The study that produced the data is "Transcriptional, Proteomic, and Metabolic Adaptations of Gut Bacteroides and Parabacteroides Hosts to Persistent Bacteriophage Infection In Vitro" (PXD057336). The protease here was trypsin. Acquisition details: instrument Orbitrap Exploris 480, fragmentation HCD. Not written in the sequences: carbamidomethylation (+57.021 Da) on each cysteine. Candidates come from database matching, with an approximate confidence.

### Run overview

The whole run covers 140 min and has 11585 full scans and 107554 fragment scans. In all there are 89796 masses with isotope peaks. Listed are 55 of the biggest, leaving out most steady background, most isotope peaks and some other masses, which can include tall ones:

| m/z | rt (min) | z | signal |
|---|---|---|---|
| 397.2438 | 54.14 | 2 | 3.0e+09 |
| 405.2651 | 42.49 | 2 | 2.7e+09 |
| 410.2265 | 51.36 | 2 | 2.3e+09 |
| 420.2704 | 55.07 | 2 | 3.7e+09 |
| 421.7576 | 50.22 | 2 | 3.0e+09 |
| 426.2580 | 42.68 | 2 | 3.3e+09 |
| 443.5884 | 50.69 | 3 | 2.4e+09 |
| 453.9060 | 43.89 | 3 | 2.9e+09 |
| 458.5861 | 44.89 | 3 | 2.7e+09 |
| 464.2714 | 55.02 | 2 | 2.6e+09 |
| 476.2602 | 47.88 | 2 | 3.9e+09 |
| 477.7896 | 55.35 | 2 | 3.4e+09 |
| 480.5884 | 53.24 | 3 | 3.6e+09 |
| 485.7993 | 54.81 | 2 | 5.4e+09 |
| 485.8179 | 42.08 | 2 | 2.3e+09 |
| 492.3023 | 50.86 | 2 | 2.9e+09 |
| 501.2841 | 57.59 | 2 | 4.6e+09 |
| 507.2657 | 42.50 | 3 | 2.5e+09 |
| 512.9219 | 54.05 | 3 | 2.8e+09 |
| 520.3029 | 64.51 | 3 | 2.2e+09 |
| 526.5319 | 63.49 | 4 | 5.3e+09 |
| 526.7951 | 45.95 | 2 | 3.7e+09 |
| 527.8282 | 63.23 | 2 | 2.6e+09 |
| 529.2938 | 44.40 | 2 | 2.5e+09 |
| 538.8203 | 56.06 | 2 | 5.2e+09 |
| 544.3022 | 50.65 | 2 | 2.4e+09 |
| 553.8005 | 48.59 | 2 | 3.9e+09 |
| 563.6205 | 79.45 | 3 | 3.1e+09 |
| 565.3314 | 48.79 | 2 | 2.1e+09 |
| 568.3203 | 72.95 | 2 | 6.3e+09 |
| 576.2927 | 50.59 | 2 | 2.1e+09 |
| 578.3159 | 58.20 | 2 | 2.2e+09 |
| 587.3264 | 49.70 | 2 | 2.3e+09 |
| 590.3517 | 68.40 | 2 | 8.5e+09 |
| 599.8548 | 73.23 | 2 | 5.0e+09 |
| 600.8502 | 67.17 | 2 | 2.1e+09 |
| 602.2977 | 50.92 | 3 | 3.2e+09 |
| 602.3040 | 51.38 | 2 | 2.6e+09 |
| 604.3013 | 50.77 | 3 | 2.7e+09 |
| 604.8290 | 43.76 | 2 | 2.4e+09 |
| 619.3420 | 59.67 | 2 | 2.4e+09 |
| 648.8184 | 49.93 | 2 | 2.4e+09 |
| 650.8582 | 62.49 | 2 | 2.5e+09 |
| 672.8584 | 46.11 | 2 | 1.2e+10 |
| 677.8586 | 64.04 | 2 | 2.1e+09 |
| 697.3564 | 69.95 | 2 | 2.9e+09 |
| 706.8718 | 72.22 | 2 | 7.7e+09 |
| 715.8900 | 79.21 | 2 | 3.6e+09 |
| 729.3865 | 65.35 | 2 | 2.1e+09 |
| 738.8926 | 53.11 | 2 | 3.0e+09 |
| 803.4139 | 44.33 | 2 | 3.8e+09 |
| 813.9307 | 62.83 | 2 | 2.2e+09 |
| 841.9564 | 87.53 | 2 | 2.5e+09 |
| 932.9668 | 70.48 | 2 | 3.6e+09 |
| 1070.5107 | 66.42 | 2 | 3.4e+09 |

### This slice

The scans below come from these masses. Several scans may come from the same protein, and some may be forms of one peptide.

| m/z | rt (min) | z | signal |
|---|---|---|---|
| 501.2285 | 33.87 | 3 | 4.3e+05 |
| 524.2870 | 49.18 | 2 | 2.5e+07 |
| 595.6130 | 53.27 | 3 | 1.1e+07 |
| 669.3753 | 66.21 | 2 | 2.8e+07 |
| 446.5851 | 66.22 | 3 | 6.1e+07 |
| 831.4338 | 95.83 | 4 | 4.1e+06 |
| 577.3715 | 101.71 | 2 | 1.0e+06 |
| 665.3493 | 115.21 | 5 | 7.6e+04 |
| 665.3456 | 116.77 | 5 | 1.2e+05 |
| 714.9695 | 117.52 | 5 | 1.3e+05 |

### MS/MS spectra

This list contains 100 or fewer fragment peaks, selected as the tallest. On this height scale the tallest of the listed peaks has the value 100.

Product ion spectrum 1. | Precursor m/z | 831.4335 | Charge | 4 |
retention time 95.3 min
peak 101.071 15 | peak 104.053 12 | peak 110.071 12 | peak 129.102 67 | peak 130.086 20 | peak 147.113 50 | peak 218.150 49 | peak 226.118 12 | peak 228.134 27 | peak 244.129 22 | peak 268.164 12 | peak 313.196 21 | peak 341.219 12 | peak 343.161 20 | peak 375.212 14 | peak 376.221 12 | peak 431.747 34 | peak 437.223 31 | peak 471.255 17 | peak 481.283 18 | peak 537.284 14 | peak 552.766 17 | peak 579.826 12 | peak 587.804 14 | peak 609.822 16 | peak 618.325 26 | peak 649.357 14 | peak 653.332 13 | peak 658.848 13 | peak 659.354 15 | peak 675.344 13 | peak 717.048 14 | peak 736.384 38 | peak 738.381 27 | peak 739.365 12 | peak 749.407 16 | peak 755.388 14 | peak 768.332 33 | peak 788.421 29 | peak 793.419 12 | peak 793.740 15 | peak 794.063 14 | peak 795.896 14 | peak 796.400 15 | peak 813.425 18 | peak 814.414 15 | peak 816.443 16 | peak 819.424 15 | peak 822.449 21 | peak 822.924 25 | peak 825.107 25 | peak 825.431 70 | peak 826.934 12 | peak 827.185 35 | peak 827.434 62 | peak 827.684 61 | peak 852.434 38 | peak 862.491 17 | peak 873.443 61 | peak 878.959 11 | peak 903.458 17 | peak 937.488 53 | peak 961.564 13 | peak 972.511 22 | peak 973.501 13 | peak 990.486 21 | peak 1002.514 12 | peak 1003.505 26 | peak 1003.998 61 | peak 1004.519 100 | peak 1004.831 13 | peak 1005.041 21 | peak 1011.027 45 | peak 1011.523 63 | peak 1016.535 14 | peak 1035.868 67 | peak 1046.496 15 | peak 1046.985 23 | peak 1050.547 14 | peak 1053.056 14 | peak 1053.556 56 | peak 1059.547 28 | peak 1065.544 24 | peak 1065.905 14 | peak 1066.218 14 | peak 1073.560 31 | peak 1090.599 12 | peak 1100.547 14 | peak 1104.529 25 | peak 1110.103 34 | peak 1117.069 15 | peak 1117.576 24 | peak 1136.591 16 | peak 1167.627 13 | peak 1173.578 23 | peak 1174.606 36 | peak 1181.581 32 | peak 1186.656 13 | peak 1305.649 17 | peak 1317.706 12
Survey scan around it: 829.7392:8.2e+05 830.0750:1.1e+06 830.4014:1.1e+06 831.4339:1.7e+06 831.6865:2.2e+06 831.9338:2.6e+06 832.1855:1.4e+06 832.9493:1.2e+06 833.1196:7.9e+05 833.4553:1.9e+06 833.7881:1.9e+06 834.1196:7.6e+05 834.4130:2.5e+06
Top hit: GVRPPQNLVEQVASRPYDVLNSAEAREEAK
Certainty: 99%
Marked peaks:
| m/z | ion |
|---|---|
| 101.071 | immonium Q |
| 129.102 | a2 |
| 130.086 | y1-NH3 |
| 147.113 | y1 |
| 218.150 | y2 |
| 313.196 | b3 |
| 375.212 | b7^2 |
| 431.747 | b8^2 |
| 481.283 | b9^2 |
| 537.284 | b10-NH3^2 |
| 552.766 | y10^2 |
| 609.822 | b11^2 |
| 618.325 | b6-NH3 |
| 658.848 | y12^2 |
| 659.354 | y12^2+i |
| 749.407 | b7 |
| 814.414 | y7-H2O |
| 816.443 | b15^2 |
| 826.934 | prec-H2O^4 |
| 827.185 | prec-NH3^4 |
| 827.434 | prec-NH3^4+i |
| 827.684 | prec-NH3^4+2i |
| 862.491 | b8 |
| 903.458 | y8 |
| 937.488 | b17-H2O^2 |
| 961.564 | b9 |
| 990.486 | y9 |
| 1003.505 | y18^2 |
| 1003.998 | y18^2+i |
| 1035.868 | b28^3 |
| 1053.556 | b19^2 |
| 1059.547 | b29^3 |
| 1073.560 | b10-NH3 |
| 1090.599 | b10 |
| 1104.529 | y10 |
| 1110.103 | b20^2 |
| 1117.069 | y20^2 |
| 1117.576 | y20^2+i |
| 1181.581 | y21^2 |
| 1317.706 | b12 |

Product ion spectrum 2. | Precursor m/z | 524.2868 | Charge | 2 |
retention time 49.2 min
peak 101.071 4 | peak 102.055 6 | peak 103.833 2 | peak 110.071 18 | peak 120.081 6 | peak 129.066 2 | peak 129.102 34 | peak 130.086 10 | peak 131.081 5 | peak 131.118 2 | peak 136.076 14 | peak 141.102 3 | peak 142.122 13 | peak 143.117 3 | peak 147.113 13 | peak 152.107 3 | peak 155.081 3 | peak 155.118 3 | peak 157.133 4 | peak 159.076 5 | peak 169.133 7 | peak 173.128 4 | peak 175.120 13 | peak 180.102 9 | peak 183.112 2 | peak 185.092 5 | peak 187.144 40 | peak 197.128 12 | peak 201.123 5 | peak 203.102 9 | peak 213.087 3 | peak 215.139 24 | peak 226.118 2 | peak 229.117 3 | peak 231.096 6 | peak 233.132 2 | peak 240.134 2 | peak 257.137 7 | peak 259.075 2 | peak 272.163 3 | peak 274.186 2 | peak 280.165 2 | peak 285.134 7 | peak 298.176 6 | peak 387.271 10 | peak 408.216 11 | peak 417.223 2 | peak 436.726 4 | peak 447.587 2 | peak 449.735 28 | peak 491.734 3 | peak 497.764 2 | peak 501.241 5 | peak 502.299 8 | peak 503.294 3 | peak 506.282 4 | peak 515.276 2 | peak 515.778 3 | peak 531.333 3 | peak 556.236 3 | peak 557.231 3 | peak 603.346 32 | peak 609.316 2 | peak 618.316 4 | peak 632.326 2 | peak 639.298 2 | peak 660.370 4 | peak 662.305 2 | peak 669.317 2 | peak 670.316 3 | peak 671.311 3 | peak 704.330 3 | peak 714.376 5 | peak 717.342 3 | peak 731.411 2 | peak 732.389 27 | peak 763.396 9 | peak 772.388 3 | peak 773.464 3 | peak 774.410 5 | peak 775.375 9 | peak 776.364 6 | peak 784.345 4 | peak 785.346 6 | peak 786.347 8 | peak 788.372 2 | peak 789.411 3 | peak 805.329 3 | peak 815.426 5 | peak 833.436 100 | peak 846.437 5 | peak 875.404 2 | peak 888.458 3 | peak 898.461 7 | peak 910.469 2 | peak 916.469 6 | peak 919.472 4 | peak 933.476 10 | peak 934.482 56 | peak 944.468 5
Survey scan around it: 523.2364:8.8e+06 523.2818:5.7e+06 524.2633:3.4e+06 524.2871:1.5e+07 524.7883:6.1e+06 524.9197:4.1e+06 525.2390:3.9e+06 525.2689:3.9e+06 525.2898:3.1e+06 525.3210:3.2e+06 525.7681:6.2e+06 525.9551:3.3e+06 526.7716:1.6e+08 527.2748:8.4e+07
Top hit: ITTETDLVR
Certainty: 99%
Marked peaks:
| m/z | ion |
|---|---|
| 102.055 | immonium E |
| 175.120 | y1 |
| 185.092 | int. TT-H2O |
| 187.144 | a2 |
| 197.128 | b2-H2O |
| 201.123 | int. DL-CO |
| 203.102 | int. TT |
| 213.087 | int. TE-H2O |
| 215.139 | b2 |
| 229.117 | int. DL |
| 231.096 | int. TE |
| 274.186 | y2 |
| 298.176 | b3-H2O |
| 387.271 | y3 |
| 408.216 | y7-H2O^2 |
| 417.223 | y7^2 |
| 502.299 | y4 |
| 515.778 | prec-NH3^2 |
| 603.346 | y5 |
| 714.376 | y6-H2O |
| 732.389 | y6 |
| 815.426 | y7-H2O |
| 833.436 | y7 |
| 916.469 | y8-H2O |
| 934.482 | y8 |

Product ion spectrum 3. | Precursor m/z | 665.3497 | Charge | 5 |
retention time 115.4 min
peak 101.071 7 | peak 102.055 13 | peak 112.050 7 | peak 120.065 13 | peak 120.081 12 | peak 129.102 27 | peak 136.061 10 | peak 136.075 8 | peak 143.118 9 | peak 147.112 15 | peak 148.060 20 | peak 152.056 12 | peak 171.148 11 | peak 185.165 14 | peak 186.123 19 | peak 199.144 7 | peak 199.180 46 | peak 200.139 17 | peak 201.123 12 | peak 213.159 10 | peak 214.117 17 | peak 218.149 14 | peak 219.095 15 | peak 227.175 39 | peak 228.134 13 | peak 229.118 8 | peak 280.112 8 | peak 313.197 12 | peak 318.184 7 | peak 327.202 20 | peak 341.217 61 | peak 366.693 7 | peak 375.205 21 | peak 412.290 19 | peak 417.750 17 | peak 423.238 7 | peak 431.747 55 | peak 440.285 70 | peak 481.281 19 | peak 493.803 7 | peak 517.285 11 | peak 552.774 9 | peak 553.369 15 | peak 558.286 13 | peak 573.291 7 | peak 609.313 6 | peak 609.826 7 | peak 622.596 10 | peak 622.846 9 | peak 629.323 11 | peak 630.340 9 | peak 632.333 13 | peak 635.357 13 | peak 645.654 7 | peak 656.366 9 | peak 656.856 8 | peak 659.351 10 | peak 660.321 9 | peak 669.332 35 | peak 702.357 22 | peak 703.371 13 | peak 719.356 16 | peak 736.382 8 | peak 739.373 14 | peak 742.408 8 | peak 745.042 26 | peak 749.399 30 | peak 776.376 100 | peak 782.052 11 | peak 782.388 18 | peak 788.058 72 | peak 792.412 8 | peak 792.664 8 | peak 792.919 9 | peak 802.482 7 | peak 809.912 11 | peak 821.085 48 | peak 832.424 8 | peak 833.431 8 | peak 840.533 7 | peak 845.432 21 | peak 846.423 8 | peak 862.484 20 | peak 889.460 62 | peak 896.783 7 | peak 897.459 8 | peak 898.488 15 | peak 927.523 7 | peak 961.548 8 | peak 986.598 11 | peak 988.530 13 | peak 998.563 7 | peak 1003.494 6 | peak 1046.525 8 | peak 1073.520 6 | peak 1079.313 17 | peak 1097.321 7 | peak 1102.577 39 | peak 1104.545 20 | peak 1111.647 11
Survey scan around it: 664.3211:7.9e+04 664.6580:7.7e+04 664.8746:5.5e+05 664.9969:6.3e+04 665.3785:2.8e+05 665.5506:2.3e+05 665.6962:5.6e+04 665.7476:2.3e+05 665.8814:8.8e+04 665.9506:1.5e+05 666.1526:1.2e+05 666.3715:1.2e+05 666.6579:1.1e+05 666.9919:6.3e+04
Same neutral mass as scan 1, in a different charge state, but 20 min later. The peaks in common include scan 1's b8^2, b9, b9^2, b11^2, y1, y2, y10^2 and y18^2.
Top hit: GVRPPQNLVEQVASRPYDVLNSAEAREEAK
Certainty: 99%
Marked peaks:
| m/z | ion |
|---|---|
| 101.071 | immonium Q |
| 102.055 | immonium E |
| 129.102 | a2 |
| 136.075 | immonium Y |
| 147.112 | y1 |
| 200.139 | y2-H2O |
| 201.123 | y2-NH3 |
| 218.149 | y2 |
| 313.197 | b3 |
| 318.184 | b6^2 |
| 327.202 | int. NLV |
| 366.693 | b7-NH3^2 |
| 375.205 | b7^2 |
| 423.238 | b8-NH3^2 |
| 431.747 | b8^2 |
| 481.281 | b9^2 |
| 552.774 | y10^2 |
| 609.313 | y11^2 |
| 609.826 | b11^2 |
| 632.333 | y5 |
| 635.357 | b6 |
| 645.654 | y17^3 |
| 669.332 | y18^3 |
| 702.357 | y19^3 |
| 703.371 | y6 |
| 745.042 | y20^3 |
| 749.399 | b7 |
| 788.058 | y21^3 |
| 821.085 | y22^3 |
| 832.424 | y7 |
| 833.431 | y7+i |
| 846.423 | y15^2 |
| 862.484 | b8 |
| 896.783 | y24^3 |
| 961.548 | b9 |
| 1003.494 | y18^2 |
Further peaks fit a co-eluting peptide: IINVLGSDGKLAE (2+, m/z 664.88): y1 148.060, y2 219.095, b2 227.175, b3 341.217, b4 440.285, b5 553.369, y7 719.356, y8 776.376, y9 889.460, y10 988.530, y11 1102.577

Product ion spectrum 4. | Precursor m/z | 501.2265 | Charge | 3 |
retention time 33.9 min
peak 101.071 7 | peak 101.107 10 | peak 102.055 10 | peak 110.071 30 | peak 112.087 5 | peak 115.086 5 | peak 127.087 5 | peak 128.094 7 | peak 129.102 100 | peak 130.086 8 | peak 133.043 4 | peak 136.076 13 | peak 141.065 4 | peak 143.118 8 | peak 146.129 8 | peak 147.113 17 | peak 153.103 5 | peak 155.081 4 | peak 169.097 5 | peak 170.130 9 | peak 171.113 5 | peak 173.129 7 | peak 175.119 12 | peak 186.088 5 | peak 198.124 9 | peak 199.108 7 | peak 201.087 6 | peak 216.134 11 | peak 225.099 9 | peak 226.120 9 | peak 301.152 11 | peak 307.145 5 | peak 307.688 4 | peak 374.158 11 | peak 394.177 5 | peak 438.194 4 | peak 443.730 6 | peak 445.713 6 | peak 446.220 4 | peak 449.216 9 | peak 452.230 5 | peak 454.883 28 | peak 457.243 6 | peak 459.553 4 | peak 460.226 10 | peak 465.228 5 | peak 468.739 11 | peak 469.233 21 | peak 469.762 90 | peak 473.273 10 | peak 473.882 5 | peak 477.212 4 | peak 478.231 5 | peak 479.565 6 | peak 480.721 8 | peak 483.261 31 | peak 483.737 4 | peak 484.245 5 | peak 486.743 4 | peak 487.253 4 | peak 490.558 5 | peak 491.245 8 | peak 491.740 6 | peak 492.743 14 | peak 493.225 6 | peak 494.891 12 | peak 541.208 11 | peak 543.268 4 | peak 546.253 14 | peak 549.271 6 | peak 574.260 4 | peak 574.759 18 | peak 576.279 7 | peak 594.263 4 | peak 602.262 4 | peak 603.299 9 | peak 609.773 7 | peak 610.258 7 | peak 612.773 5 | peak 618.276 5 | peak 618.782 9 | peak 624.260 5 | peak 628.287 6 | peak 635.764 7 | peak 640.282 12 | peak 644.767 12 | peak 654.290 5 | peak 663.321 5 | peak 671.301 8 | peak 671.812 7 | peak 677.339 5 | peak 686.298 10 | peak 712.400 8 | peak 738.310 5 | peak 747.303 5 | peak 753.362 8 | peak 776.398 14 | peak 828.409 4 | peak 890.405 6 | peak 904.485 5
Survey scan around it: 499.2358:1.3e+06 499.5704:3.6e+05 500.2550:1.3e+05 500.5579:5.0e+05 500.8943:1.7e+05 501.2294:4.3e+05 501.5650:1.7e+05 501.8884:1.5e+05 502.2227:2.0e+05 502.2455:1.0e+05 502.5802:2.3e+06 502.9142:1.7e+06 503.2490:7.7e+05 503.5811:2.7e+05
Top hit: unassigned

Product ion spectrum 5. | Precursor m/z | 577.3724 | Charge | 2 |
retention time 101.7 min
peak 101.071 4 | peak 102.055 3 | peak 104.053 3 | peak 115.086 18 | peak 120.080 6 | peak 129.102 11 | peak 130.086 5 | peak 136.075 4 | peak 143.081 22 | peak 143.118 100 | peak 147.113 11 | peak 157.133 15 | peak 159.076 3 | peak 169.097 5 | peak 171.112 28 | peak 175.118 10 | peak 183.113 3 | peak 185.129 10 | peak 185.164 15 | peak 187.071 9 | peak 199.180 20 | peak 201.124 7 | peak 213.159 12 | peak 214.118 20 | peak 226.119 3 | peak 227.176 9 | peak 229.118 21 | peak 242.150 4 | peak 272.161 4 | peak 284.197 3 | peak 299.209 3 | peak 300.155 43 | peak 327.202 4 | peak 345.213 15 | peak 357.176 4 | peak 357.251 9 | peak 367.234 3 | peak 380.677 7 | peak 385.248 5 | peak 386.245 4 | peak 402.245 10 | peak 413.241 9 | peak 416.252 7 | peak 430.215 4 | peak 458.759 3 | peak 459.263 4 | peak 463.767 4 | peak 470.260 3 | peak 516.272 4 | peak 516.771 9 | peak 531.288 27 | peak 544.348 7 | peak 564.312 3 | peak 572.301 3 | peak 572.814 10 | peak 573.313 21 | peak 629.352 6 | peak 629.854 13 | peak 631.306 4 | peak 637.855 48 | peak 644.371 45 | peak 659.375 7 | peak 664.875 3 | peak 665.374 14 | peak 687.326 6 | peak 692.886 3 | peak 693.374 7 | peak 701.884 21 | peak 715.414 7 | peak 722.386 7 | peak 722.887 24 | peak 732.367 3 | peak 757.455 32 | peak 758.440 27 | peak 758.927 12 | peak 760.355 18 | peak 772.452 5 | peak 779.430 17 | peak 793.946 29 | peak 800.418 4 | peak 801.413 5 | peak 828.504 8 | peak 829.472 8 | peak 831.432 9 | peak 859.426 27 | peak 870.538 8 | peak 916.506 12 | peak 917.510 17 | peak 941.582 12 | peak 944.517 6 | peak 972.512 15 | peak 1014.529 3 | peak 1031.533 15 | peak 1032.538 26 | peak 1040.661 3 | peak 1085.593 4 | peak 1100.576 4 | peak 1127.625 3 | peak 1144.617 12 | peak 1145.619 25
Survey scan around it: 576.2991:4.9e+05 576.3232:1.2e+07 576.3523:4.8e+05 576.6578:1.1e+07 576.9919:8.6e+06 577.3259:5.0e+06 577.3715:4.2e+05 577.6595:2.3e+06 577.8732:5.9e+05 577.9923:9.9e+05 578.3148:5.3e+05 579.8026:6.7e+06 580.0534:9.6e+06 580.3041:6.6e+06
Top hit: IVILNLMPLK
Certainty: 85%
Marked peaks:
| m/z | ion |
|---|---|
| 104.053 | immonium M |
| 129.102 | y1-H2O |
| 130.086 | y1-NH3 |
| 147.113 | y1 |
| 185.164 | a2 |
| 213.159 | b2 |
| 357.251 | y3 |
| 715.414 | y6 |
| 828.504 | y7 |
| 941.582 | y8 |
| 1040.661 | y9 |

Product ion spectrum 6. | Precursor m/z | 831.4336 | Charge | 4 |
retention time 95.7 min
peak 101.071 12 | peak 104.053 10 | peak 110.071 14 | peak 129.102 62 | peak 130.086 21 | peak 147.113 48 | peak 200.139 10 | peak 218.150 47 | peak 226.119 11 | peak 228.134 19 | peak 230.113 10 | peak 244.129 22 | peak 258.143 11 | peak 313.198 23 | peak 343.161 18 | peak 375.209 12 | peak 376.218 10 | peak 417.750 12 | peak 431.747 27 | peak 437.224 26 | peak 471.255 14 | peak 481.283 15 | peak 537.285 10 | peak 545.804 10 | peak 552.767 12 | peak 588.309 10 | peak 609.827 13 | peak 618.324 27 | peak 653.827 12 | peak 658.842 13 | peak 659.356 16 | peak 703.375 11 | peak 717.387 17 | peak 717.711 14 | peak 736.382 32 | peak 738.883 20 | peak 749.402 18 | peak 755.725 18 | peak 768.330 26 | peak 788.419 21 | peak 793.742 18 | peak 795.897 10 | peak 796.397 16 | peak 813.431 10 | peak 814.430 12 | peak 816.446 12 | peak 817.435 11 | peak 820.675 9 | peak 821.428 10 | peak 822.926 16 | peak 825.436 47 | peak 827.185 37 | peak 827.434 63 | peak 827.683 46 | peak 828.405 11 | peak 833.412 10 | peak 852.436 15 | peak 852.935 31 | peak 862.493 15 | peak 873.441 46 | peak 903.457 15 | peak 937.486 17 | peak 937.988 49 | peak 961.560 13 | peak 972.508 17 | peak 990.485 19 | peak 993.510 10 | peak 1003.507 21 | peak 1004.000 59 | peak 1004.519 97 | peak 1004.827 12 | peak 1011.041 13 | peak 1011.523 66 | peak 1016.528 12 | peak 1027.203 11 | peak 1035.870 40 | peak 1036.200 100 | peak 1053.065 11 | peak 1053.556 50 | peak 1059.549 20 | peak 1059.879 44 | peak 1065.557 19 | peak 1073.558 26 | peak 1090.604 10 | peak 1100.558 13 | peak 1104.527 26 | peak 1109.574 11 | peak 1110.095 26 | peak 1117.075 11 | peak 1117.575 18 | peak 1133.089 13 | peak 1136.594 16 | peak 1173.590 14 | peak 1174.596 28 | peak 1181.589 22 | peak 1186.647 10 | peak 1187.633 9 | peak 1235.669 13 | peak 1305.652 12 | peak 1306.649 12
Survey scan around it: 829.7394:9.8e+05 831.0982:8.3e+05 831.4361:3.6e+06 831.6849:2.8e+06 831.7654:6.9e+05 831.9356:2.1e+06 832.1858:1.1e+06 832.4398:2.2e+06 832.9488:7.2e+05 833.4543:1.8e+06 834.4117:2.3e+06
Same precursor as scan 1 and at about the same time. The peaks in common include scan 1's y8, y9, y10, y10^2, y12^2, y18^2, y20^2 and y21^2.
Top hit: GVRPPQNLVEQVASRPYDVLNSAEAREEAK
Certainty: 99%
Marked peaks:
| m/z | ion |
|---|---|
| 101.071 | immonium Q |
| 129.102 | a2 |
| 130.086 | y1-NH3 |
| 147.113 | y1 |
| 200.139 | y2-H2O |
| 218.150 | y2 |
| 258.143 | int. VAS |
| 313.198 | b3 |
| 375.209 | b7^2 |
| 431.747 | b8^2 |
| 481.283 | b9^2 |
| 537.285 | b10-NH3^2 |
| 545.804 | b10^2 |
| 552.767 | y10^2 |
| 609.827 | b11^2 |
| 618.324 | b6-NH3 |
| 658.842 | y12^2 |
| 659.356 | b12^2 |
| 703.375 | y6 |
| 749.402 | b7 |
| 816.446 | b15^2 |
| 827.185 | prec-NH3^4 |
| 827.434 | prec-NH3^4+i |
| 827.683 | prec-NH3^4+2i |
| 862.493 | b8 |
| 903.457 | y8 |
| 937.988 | b17-NH3^2 |
| 961.560 | b9 |
| 990.485 | y9 |
| 1003.507 | y18^2 |
| 1035.870 | b28^3 |
| 1036.200 | b28^3+i |
| 1053.556 | b19^2 |
| 1059.549 | b29^3 |
| 1059.879 | b29^3+i |
| 1073.558 | b10-NH3 |
| 1090.604 | b10 |
| 1104.527 | y10 |
| 1110.095 | b20^2 |
| 1117.075 | y20^2 |
| 1117.575 | y20^2+i |
| 1181.589 | y21^2 |

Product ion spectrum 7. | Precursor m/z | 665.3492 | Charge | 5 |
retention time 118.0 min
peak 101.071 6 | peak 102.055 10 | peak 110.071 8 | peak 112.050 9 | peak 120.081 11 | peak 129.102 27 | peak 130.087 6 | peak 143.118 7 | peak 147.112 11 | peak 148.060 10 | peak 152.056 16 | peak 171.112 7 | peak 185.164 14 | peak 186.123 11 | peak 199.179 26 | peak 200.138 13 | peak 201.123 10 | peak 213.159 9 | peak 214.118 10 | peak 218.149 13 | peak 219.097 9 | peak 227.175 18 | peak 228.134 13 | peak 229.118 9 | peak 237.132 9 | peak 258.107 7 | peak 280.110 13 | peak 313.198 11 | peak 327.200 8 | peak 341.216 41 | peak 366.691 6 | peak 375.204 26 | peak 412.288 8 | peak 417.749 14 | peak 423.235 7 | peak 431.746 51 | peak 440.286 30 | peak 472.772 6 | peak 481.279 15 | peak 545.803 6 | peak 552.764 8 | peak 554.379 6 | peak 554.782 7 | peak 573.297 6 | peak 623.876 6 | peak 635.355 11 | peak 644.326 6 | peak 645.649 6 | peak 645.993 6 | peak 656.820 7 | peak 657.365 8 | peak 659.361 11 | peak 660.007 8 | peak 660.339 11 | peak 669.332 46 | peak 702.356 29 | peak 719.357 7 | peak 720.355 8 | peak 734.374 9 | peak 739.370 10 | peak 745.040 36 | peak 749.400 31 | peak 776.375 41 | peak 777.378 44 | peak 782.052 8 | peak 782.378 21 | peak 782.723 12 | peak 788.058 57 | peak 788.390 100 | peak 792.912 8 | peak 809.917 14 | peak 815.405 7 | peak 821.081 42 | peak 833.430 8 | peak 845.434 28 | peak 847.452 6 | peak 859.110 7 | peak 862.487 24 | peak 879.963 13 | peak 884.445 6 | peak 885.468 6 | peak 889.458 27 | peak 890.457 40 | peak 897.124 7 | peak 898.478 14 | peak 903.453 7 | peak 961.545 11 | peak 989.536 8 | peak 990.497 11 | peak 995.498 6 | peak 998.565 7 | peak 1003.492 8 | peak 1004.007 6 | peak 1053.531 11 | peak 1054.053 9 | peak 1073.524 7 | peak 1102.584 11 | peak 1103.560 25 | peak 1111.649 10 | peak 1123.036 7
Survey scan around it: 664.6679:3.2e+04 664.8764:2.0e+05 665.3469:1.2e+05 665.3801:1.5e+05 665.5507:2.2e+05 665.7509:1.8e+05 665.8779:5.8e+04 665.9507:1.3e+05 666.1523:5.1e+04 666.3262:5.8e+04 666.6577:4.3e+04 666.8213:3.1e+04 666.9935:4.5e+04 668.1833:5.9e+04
The same precursor as scan 3, but 3 min later. Recurring here: scan 3's y10^2, y17^3, y18^2, y18^3, y19^3, y20^3, y21^3 and y22^3.
Top hit: GVRPPQNLVEQVASRPYDVLNSAEAREEAK
Certainty: 99%
Marked peaks:
| m/z | ion |
|---|---|
| 101.071 | immonium Q |
| 102.055 | immonium E |
| 129.102 | a2 |
| 130.087 | y1-NH3 |
| 147.112 | y1 |
| 200.138 | y2-H2O |
| 201.123 | y2-NH3 |
| 218.149 | y2 |
| 313.198 | b3 |
| 327.200 | int. NLV |
| 366.691 | b7-NH3^2 |
| 375.204 | b7^2 |
| 423.235 | b8-NH3^2 |
| 431.746 | b8^2 |
| 472.772 | b9-NH3^2 |
| 481.279 | b9^2 |
| 545.803 | b10^2 |
| 552.764 | y10^2 |
| 635.355 | b6 |
| 645.649 | y17^3 |
| 659.361 | b12^2 |
| 669.332 | y18^3 |
| 702.356 | y19^3 |
| 745.040 | y20^3 |
| 749.400 | b7 |
| 788.058 | y21^3 |
| 788.390 | y21^3+i |
| 821.081 | y22^3 |
| 862.487 | b8 |
| 903.453 | y8 |
| 961.545 | b9 |
| 990.497 | y9 |
| 995.498 | b18-NH3^2 |
| 1003.492 | y18^2 |
| 1004.007 | b18^2 |
| 1053.531 | b19^2 |
Further peaks fit a co-eluting peptide: IINVLGSDGKLAE (2+, m/z 664.88): y1 148.060, y2 219.097, b2 227.175, b3 341.216, b4 440.286, y7 719.357, y8 776.375, y9 889.458

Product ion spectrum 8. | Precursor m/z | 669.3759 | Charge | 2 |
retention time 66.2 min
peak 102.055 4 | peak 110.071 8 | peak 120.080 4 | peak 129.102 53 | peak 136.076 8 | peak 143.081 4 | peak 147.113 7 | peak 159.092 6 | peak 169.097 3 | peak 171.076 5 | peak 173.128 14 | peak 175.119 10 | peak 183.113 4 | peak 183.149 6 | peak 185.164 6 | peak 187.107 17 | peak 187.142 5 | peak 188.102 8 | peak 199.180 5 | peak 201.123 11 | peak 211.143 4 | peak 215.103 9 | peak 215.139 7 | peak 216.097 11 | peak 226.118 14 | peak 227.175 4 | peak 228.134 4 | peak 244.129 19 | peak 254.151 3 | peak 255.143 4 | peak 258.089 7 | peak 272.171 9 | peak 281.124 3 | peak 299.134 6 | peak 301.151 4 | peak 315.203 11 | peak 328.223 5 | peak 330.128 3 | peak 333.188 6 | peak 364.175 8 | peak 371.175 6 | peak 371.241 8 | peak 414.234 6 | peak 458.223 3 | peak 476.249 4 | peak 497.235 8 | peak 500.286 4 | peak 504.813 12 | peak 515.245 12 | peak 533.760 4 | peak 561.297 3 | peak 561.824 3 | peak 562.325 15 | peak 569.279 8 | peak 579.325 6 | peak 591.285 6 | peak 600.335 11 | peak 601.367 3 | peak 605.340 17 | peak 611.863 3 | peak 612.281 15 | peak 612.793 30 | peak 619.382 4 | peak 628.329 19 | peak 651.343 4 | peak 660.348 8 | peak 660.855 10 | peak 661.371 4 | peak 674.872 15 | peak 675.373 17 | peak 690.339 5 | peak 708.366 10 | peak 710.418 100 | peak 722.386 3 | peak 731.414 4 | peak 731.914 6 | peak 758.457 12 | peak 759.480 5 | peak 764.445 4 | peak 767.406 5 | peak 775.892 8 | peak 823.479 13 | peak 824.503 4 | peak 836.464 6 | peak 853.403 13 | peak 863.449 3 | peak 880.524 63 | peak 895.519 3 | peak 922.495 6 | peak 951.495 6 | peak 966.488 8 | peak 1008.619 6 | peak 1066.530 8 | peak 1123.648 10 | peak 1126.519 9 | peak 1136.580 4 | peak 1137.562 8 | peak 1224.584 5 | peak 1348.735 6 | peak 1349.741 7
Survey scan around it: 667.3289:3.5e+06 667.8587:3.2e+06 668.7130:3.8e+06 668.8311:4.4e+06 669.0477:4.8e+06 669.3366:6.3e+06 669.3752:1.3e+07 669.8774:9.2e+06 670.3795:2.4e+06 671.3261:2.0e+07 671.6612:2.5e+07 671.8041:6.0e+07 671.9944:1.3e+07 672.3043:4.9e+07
Top hit: DVDKGLPIEVPR
Certainty: 99%
Marked peaks:
| m/z | ion |
|---|---|
| 102.055 | immonium E |
| 175.119 | y1 |
| 187.107 | a2 |
| 215.103 | b2 |
| 255.143 | y2-NH3 |
| 272.171 | y2 |
| 301.151 | int. DKG |
| 330.128 | b3 |
| 371.241 | y3 |
| 414.234 | int. DKGL |
| 458.223 | b4 |
| 497.235 | b5-H2O |
| 500.286 | y4 |
| 504.813 | y9^2 |
| 515.245 | b5 |
| 562.325 | y10^2 |
| 600.335 | a6 |
| 611.863 | y11^2 |
| 628.329 | b6 |
| 660.855 | prec-NH3^2 |
| 710.418 | y6 |
| 880.524 | y8 |
| 1008.619 | y9 |
| 1123.648 | y10 |
Further peaks fit a co-eluting peptide: IPCIYEVETGR (2+, m/z 668.83): b2 211.143, y3 333.188, b3 371.175, y5 561.297, y6 690.339, y7 853.403, y8 966.488, y9 1126.519

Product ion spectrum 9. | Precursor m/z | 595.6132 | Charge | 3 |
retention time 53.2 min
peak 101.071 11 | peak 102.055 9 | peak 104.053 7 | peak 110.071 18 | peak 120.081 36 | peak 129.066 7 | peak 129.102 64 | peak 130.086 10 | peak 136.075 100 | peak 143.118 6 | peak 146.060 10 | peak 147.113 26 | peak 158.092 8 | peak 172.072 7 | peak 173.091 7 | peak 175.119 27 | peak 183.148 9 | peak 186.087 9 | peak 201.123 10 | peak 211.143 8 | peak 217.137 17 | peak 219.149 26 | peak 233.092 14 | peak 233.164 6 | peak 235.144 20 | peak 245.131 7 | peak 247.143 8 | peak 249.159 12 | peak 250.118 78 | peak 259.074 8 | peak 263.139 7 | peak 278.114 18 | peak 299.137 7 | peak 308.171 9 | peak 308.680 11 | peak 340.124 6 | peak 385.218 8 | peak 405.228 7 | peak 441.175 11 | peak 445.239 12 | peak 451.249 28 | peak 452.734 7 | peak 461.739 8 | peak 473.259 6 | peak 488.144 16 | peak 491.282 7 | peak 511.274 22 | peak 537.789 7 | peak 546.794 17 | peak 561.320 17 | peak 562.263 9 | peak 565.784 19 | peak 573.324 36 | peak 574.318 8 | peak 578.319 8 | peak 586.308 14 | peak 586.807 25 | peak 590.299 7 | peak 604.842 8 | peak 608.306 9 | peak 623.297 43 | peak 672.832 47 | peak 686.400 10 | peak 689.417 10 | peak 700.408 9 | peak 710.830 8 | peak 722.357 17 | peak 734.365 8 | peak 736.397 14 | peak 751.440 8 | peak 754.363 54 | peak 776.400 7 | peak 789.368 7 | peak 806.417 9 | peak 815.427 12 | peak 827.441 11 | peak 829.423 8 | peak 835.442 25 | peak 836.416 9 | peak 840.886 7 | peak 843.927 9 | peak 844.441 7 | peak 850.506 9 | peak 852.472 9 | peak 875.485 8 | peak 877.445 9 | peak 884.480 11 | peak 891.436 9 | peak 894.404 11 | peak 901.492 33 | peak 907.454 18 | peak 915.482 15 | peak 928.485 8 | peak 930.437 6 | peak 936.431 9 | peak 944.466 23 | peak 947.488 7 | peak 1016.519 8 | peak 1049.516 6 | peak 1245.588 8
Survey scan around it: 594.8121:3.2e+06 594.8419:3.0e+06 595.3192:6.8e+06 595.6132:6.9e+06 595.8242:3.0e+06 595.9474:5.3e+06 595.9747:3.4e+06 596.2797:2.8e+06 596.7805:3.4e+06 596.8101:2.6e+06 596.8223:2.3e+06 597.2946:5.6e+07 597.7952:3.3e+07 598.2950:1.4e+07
Top hit: NYYVDNDPDKGVMVR
Certainty: 99%
Marked peaks:
| m/z | ion |
|---|---|
| 104.053 | immonium M |
| 136.075 | immonium Y |
| 158.092 | y1-NH3 |
| 175.119 | y1 |
| 250.118 | a2 |
| 278.114 | b2 |
| 405.228 | y3 |
| 441.175 | b3 |
| 451.249 | y8^2 |
| 561.320 | y5 |
| 565.784 | y10^2 |
| 623.297 | y11^2 |
| 672.832 | y12^2 |
| 689.417 | y6 |
| 754.363 | y13^2 |
| 901.492 | y8 |
| 1016.519 | y9 |
| 1245.588 | y11 |

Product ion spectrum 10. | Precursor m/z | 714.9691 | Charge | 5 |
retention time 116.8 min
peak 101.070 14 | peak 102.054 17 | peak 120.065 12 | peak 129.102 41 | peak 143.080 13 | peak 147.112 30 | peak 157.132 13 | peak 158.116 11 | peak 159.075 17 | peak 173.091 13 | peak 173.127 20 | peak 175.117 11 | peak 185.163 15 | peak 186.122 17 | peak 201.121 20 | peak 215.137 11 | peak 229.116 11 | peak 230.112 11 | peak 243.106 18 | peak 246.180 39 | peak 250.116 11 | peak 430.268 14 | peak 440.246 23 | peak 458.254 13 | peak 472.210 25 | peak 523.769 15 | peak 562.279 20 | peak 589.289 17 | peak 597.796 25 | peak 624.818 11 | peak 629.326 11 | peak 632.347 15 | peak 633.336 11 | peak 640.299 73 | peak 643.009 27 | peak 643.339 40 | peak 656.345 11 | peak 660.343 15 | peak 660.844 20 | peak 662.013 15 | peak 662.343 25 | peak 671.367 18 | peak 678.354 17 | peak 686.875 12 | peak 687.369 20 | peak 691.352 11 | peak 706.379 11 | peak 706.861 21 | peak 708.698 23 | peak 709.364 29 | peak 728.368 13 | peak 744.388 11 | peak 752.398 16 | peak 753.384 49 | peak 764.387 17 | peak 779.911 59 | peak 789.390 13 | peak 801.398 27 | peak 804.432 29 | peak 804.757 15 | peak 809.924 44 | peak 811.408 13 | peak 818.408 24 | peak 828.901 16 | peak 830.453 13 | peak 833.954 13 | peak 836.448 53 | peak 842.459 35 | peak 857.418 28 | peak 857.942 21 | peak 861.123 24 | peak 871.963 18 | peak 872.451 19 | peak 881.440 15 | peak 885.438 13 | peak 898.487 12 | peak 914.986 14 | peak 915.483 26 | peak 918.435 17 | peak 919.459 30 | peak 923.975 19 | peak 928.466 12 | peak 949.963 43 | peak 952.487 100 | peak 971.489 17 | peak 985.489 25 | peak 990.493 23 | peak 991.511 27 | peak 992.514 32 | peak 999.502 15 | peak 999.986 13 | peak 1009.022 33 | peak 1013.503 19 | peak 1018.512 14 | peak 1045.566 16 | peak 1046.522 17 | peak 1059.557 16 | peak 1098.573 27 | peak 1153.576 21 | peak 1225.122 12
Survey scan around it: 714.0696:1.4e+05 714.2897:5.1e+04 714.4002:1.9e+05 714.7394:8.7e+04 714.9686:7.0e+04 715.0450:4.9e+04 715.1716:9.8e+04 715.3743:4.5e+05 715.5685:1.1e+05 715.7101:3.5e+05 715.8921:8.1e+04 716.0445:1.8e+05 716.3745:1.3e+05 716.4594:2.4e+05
Top hit: unassigned

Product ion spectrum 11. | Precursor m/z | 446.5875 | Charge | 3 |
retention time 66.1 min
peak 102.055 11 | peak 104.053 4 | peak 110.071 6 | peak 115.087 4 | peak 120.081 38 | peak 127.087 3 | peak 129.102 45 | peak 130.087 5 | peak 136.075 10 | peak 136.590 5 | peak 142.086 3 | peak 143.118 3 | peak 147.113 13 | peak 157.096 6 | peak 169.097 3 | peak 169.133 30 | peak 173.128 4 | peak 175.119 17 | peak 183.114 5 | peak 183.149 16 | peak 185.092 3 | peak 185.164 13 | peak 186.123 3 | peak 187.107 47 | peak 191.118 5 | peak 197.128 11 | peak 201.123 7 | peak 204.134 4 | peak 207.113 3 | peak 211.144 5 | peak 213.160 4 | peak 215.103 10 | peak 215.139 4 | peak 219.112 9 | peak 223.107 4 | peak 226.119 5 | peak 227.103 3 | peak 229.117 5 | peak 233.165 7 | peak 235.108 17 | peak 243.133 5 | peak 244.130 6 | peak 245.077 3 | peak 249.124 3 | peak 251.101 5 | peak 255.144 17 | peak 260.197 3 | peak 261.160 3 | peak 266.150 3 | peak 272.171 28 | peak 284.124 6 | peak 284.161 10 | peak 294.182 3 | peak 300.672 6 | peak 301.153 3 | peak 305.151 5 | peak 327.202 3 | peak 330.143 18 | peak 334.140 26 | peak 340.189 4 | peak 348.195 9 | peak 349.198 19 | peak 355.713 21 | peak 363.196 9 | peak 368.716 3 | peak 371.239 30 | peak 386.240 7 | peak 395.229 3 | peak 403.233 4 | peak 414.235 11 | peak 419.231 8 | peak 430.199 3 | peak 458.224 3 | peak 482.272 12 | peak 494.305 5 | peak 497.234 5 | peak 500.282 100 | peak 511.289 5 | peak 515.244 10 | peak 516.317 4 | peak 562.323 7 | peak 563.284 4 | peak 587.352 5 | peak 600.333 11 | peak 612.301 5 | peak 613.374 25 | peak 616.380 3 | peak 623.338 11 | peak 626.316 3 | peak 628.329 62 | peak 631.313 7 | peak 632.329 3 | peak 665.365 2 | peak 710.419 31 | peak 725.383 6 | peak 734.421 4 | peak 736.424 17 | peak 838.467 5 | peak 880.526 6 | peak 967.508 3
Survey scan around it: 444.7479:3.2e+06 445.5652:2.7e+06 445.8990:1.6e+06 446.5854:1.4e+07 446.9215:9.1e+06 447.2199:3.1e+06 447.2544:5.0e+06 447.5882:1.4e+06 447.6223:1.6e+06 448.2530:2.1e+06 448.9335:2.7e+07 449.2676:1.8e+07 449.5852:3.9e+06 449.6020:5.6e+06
Same neutral mass as scan 8, at another charge and at about the same time. Shared peaks include that scan's b6, y1, y2, y3, y4, y6, y8 and y10^2.
Top hit: DVDKGLPIEVPR
Certainty: 99%
Marked peaks:
| m/z | ion |
|---|---|
| 102.055 | immonium E |
| 136.590 | y2^2 |
| 169.133 | int. VP-CO |
| 175.119 | y1 |
| 183.149 | int. LP-CO |
| 186.123 | y3^2 |
| 187.107 | a2 |
| 197.128 | int. VP |
| 201.123 | int. EV-CO |
| 211.144 | int. LP |
| 215.103 | b2 |
| 215.139 | int. IE-CO |
| 229.117 | int. EV |
| 243.133 | int. IE |
| 244.130 | int. DK |
| 249.124 | b5-H2O^2 |
| 255.144 | y2-NH3 |
| 272.171 | y2 |
| 301.153 | int. DKG |
| 355.713 | y6^2 |
| 363.196 | b7^2 |
| 371.239 | y3 |
| 414.235 | int. DKGL |
| 458.224 | b4 |
| 482.272 | y4-H2O |
| 497.234 | b5-H2O |
| 500.282 | y4 |
| 515.244 | b5 |
| 562.323 | y10^2 |
| 600.333 | a6 |
| 628.329 | b6 |
| 710.419 | y6 |
| 725.383 | b7 |
| 838.467 | b8 |
| 880.526 | y8 |
| 967.508 | b9 |

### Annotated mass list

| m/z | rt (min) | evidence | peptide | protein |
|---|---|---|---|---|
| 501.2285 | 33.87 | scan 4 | not assigned | - |
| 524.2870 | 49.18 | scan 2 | ITTETDLVR | metAA |
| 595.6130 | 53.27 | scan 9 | NYYVDNDPDKGVMVR | metAA |
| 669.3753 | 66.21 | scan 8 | DVDKGLPIEVPR | metAA |
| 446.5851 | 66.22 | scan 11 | DVDKGLPIEVPR | metAA |
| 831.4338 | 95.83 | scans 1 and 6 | GVRPPQNLVEQVASRPYDVLNSAEAREEAK | DUF1015 domain-containing protein (A0A412NXN6) |
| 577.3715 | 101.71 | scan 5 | IVILNLMPLK | metAA |
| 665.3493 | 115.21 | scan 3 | GVRPPQNLVEQVASRPYDVLNSAEAREEAK | DUF1015 domain-containing protein (A0A412NXN6) |
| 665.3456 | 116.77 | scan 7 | GVRPPQNLVEQVASRPYDVLNSAEAREEAK | DUF1015 domain-containing protein (A0A412NXN6) |
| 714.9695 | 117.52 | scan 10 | not assigned | - |

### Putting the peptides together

- Scans 2, 5, 8, 9 and 11: 4 peptides of Homoserine O-acetyltransferase (metAA, A0A414L5Z7, Bacteroides intestinalis). These scans cover residues 38-56 and 250-276 of its 305 residues.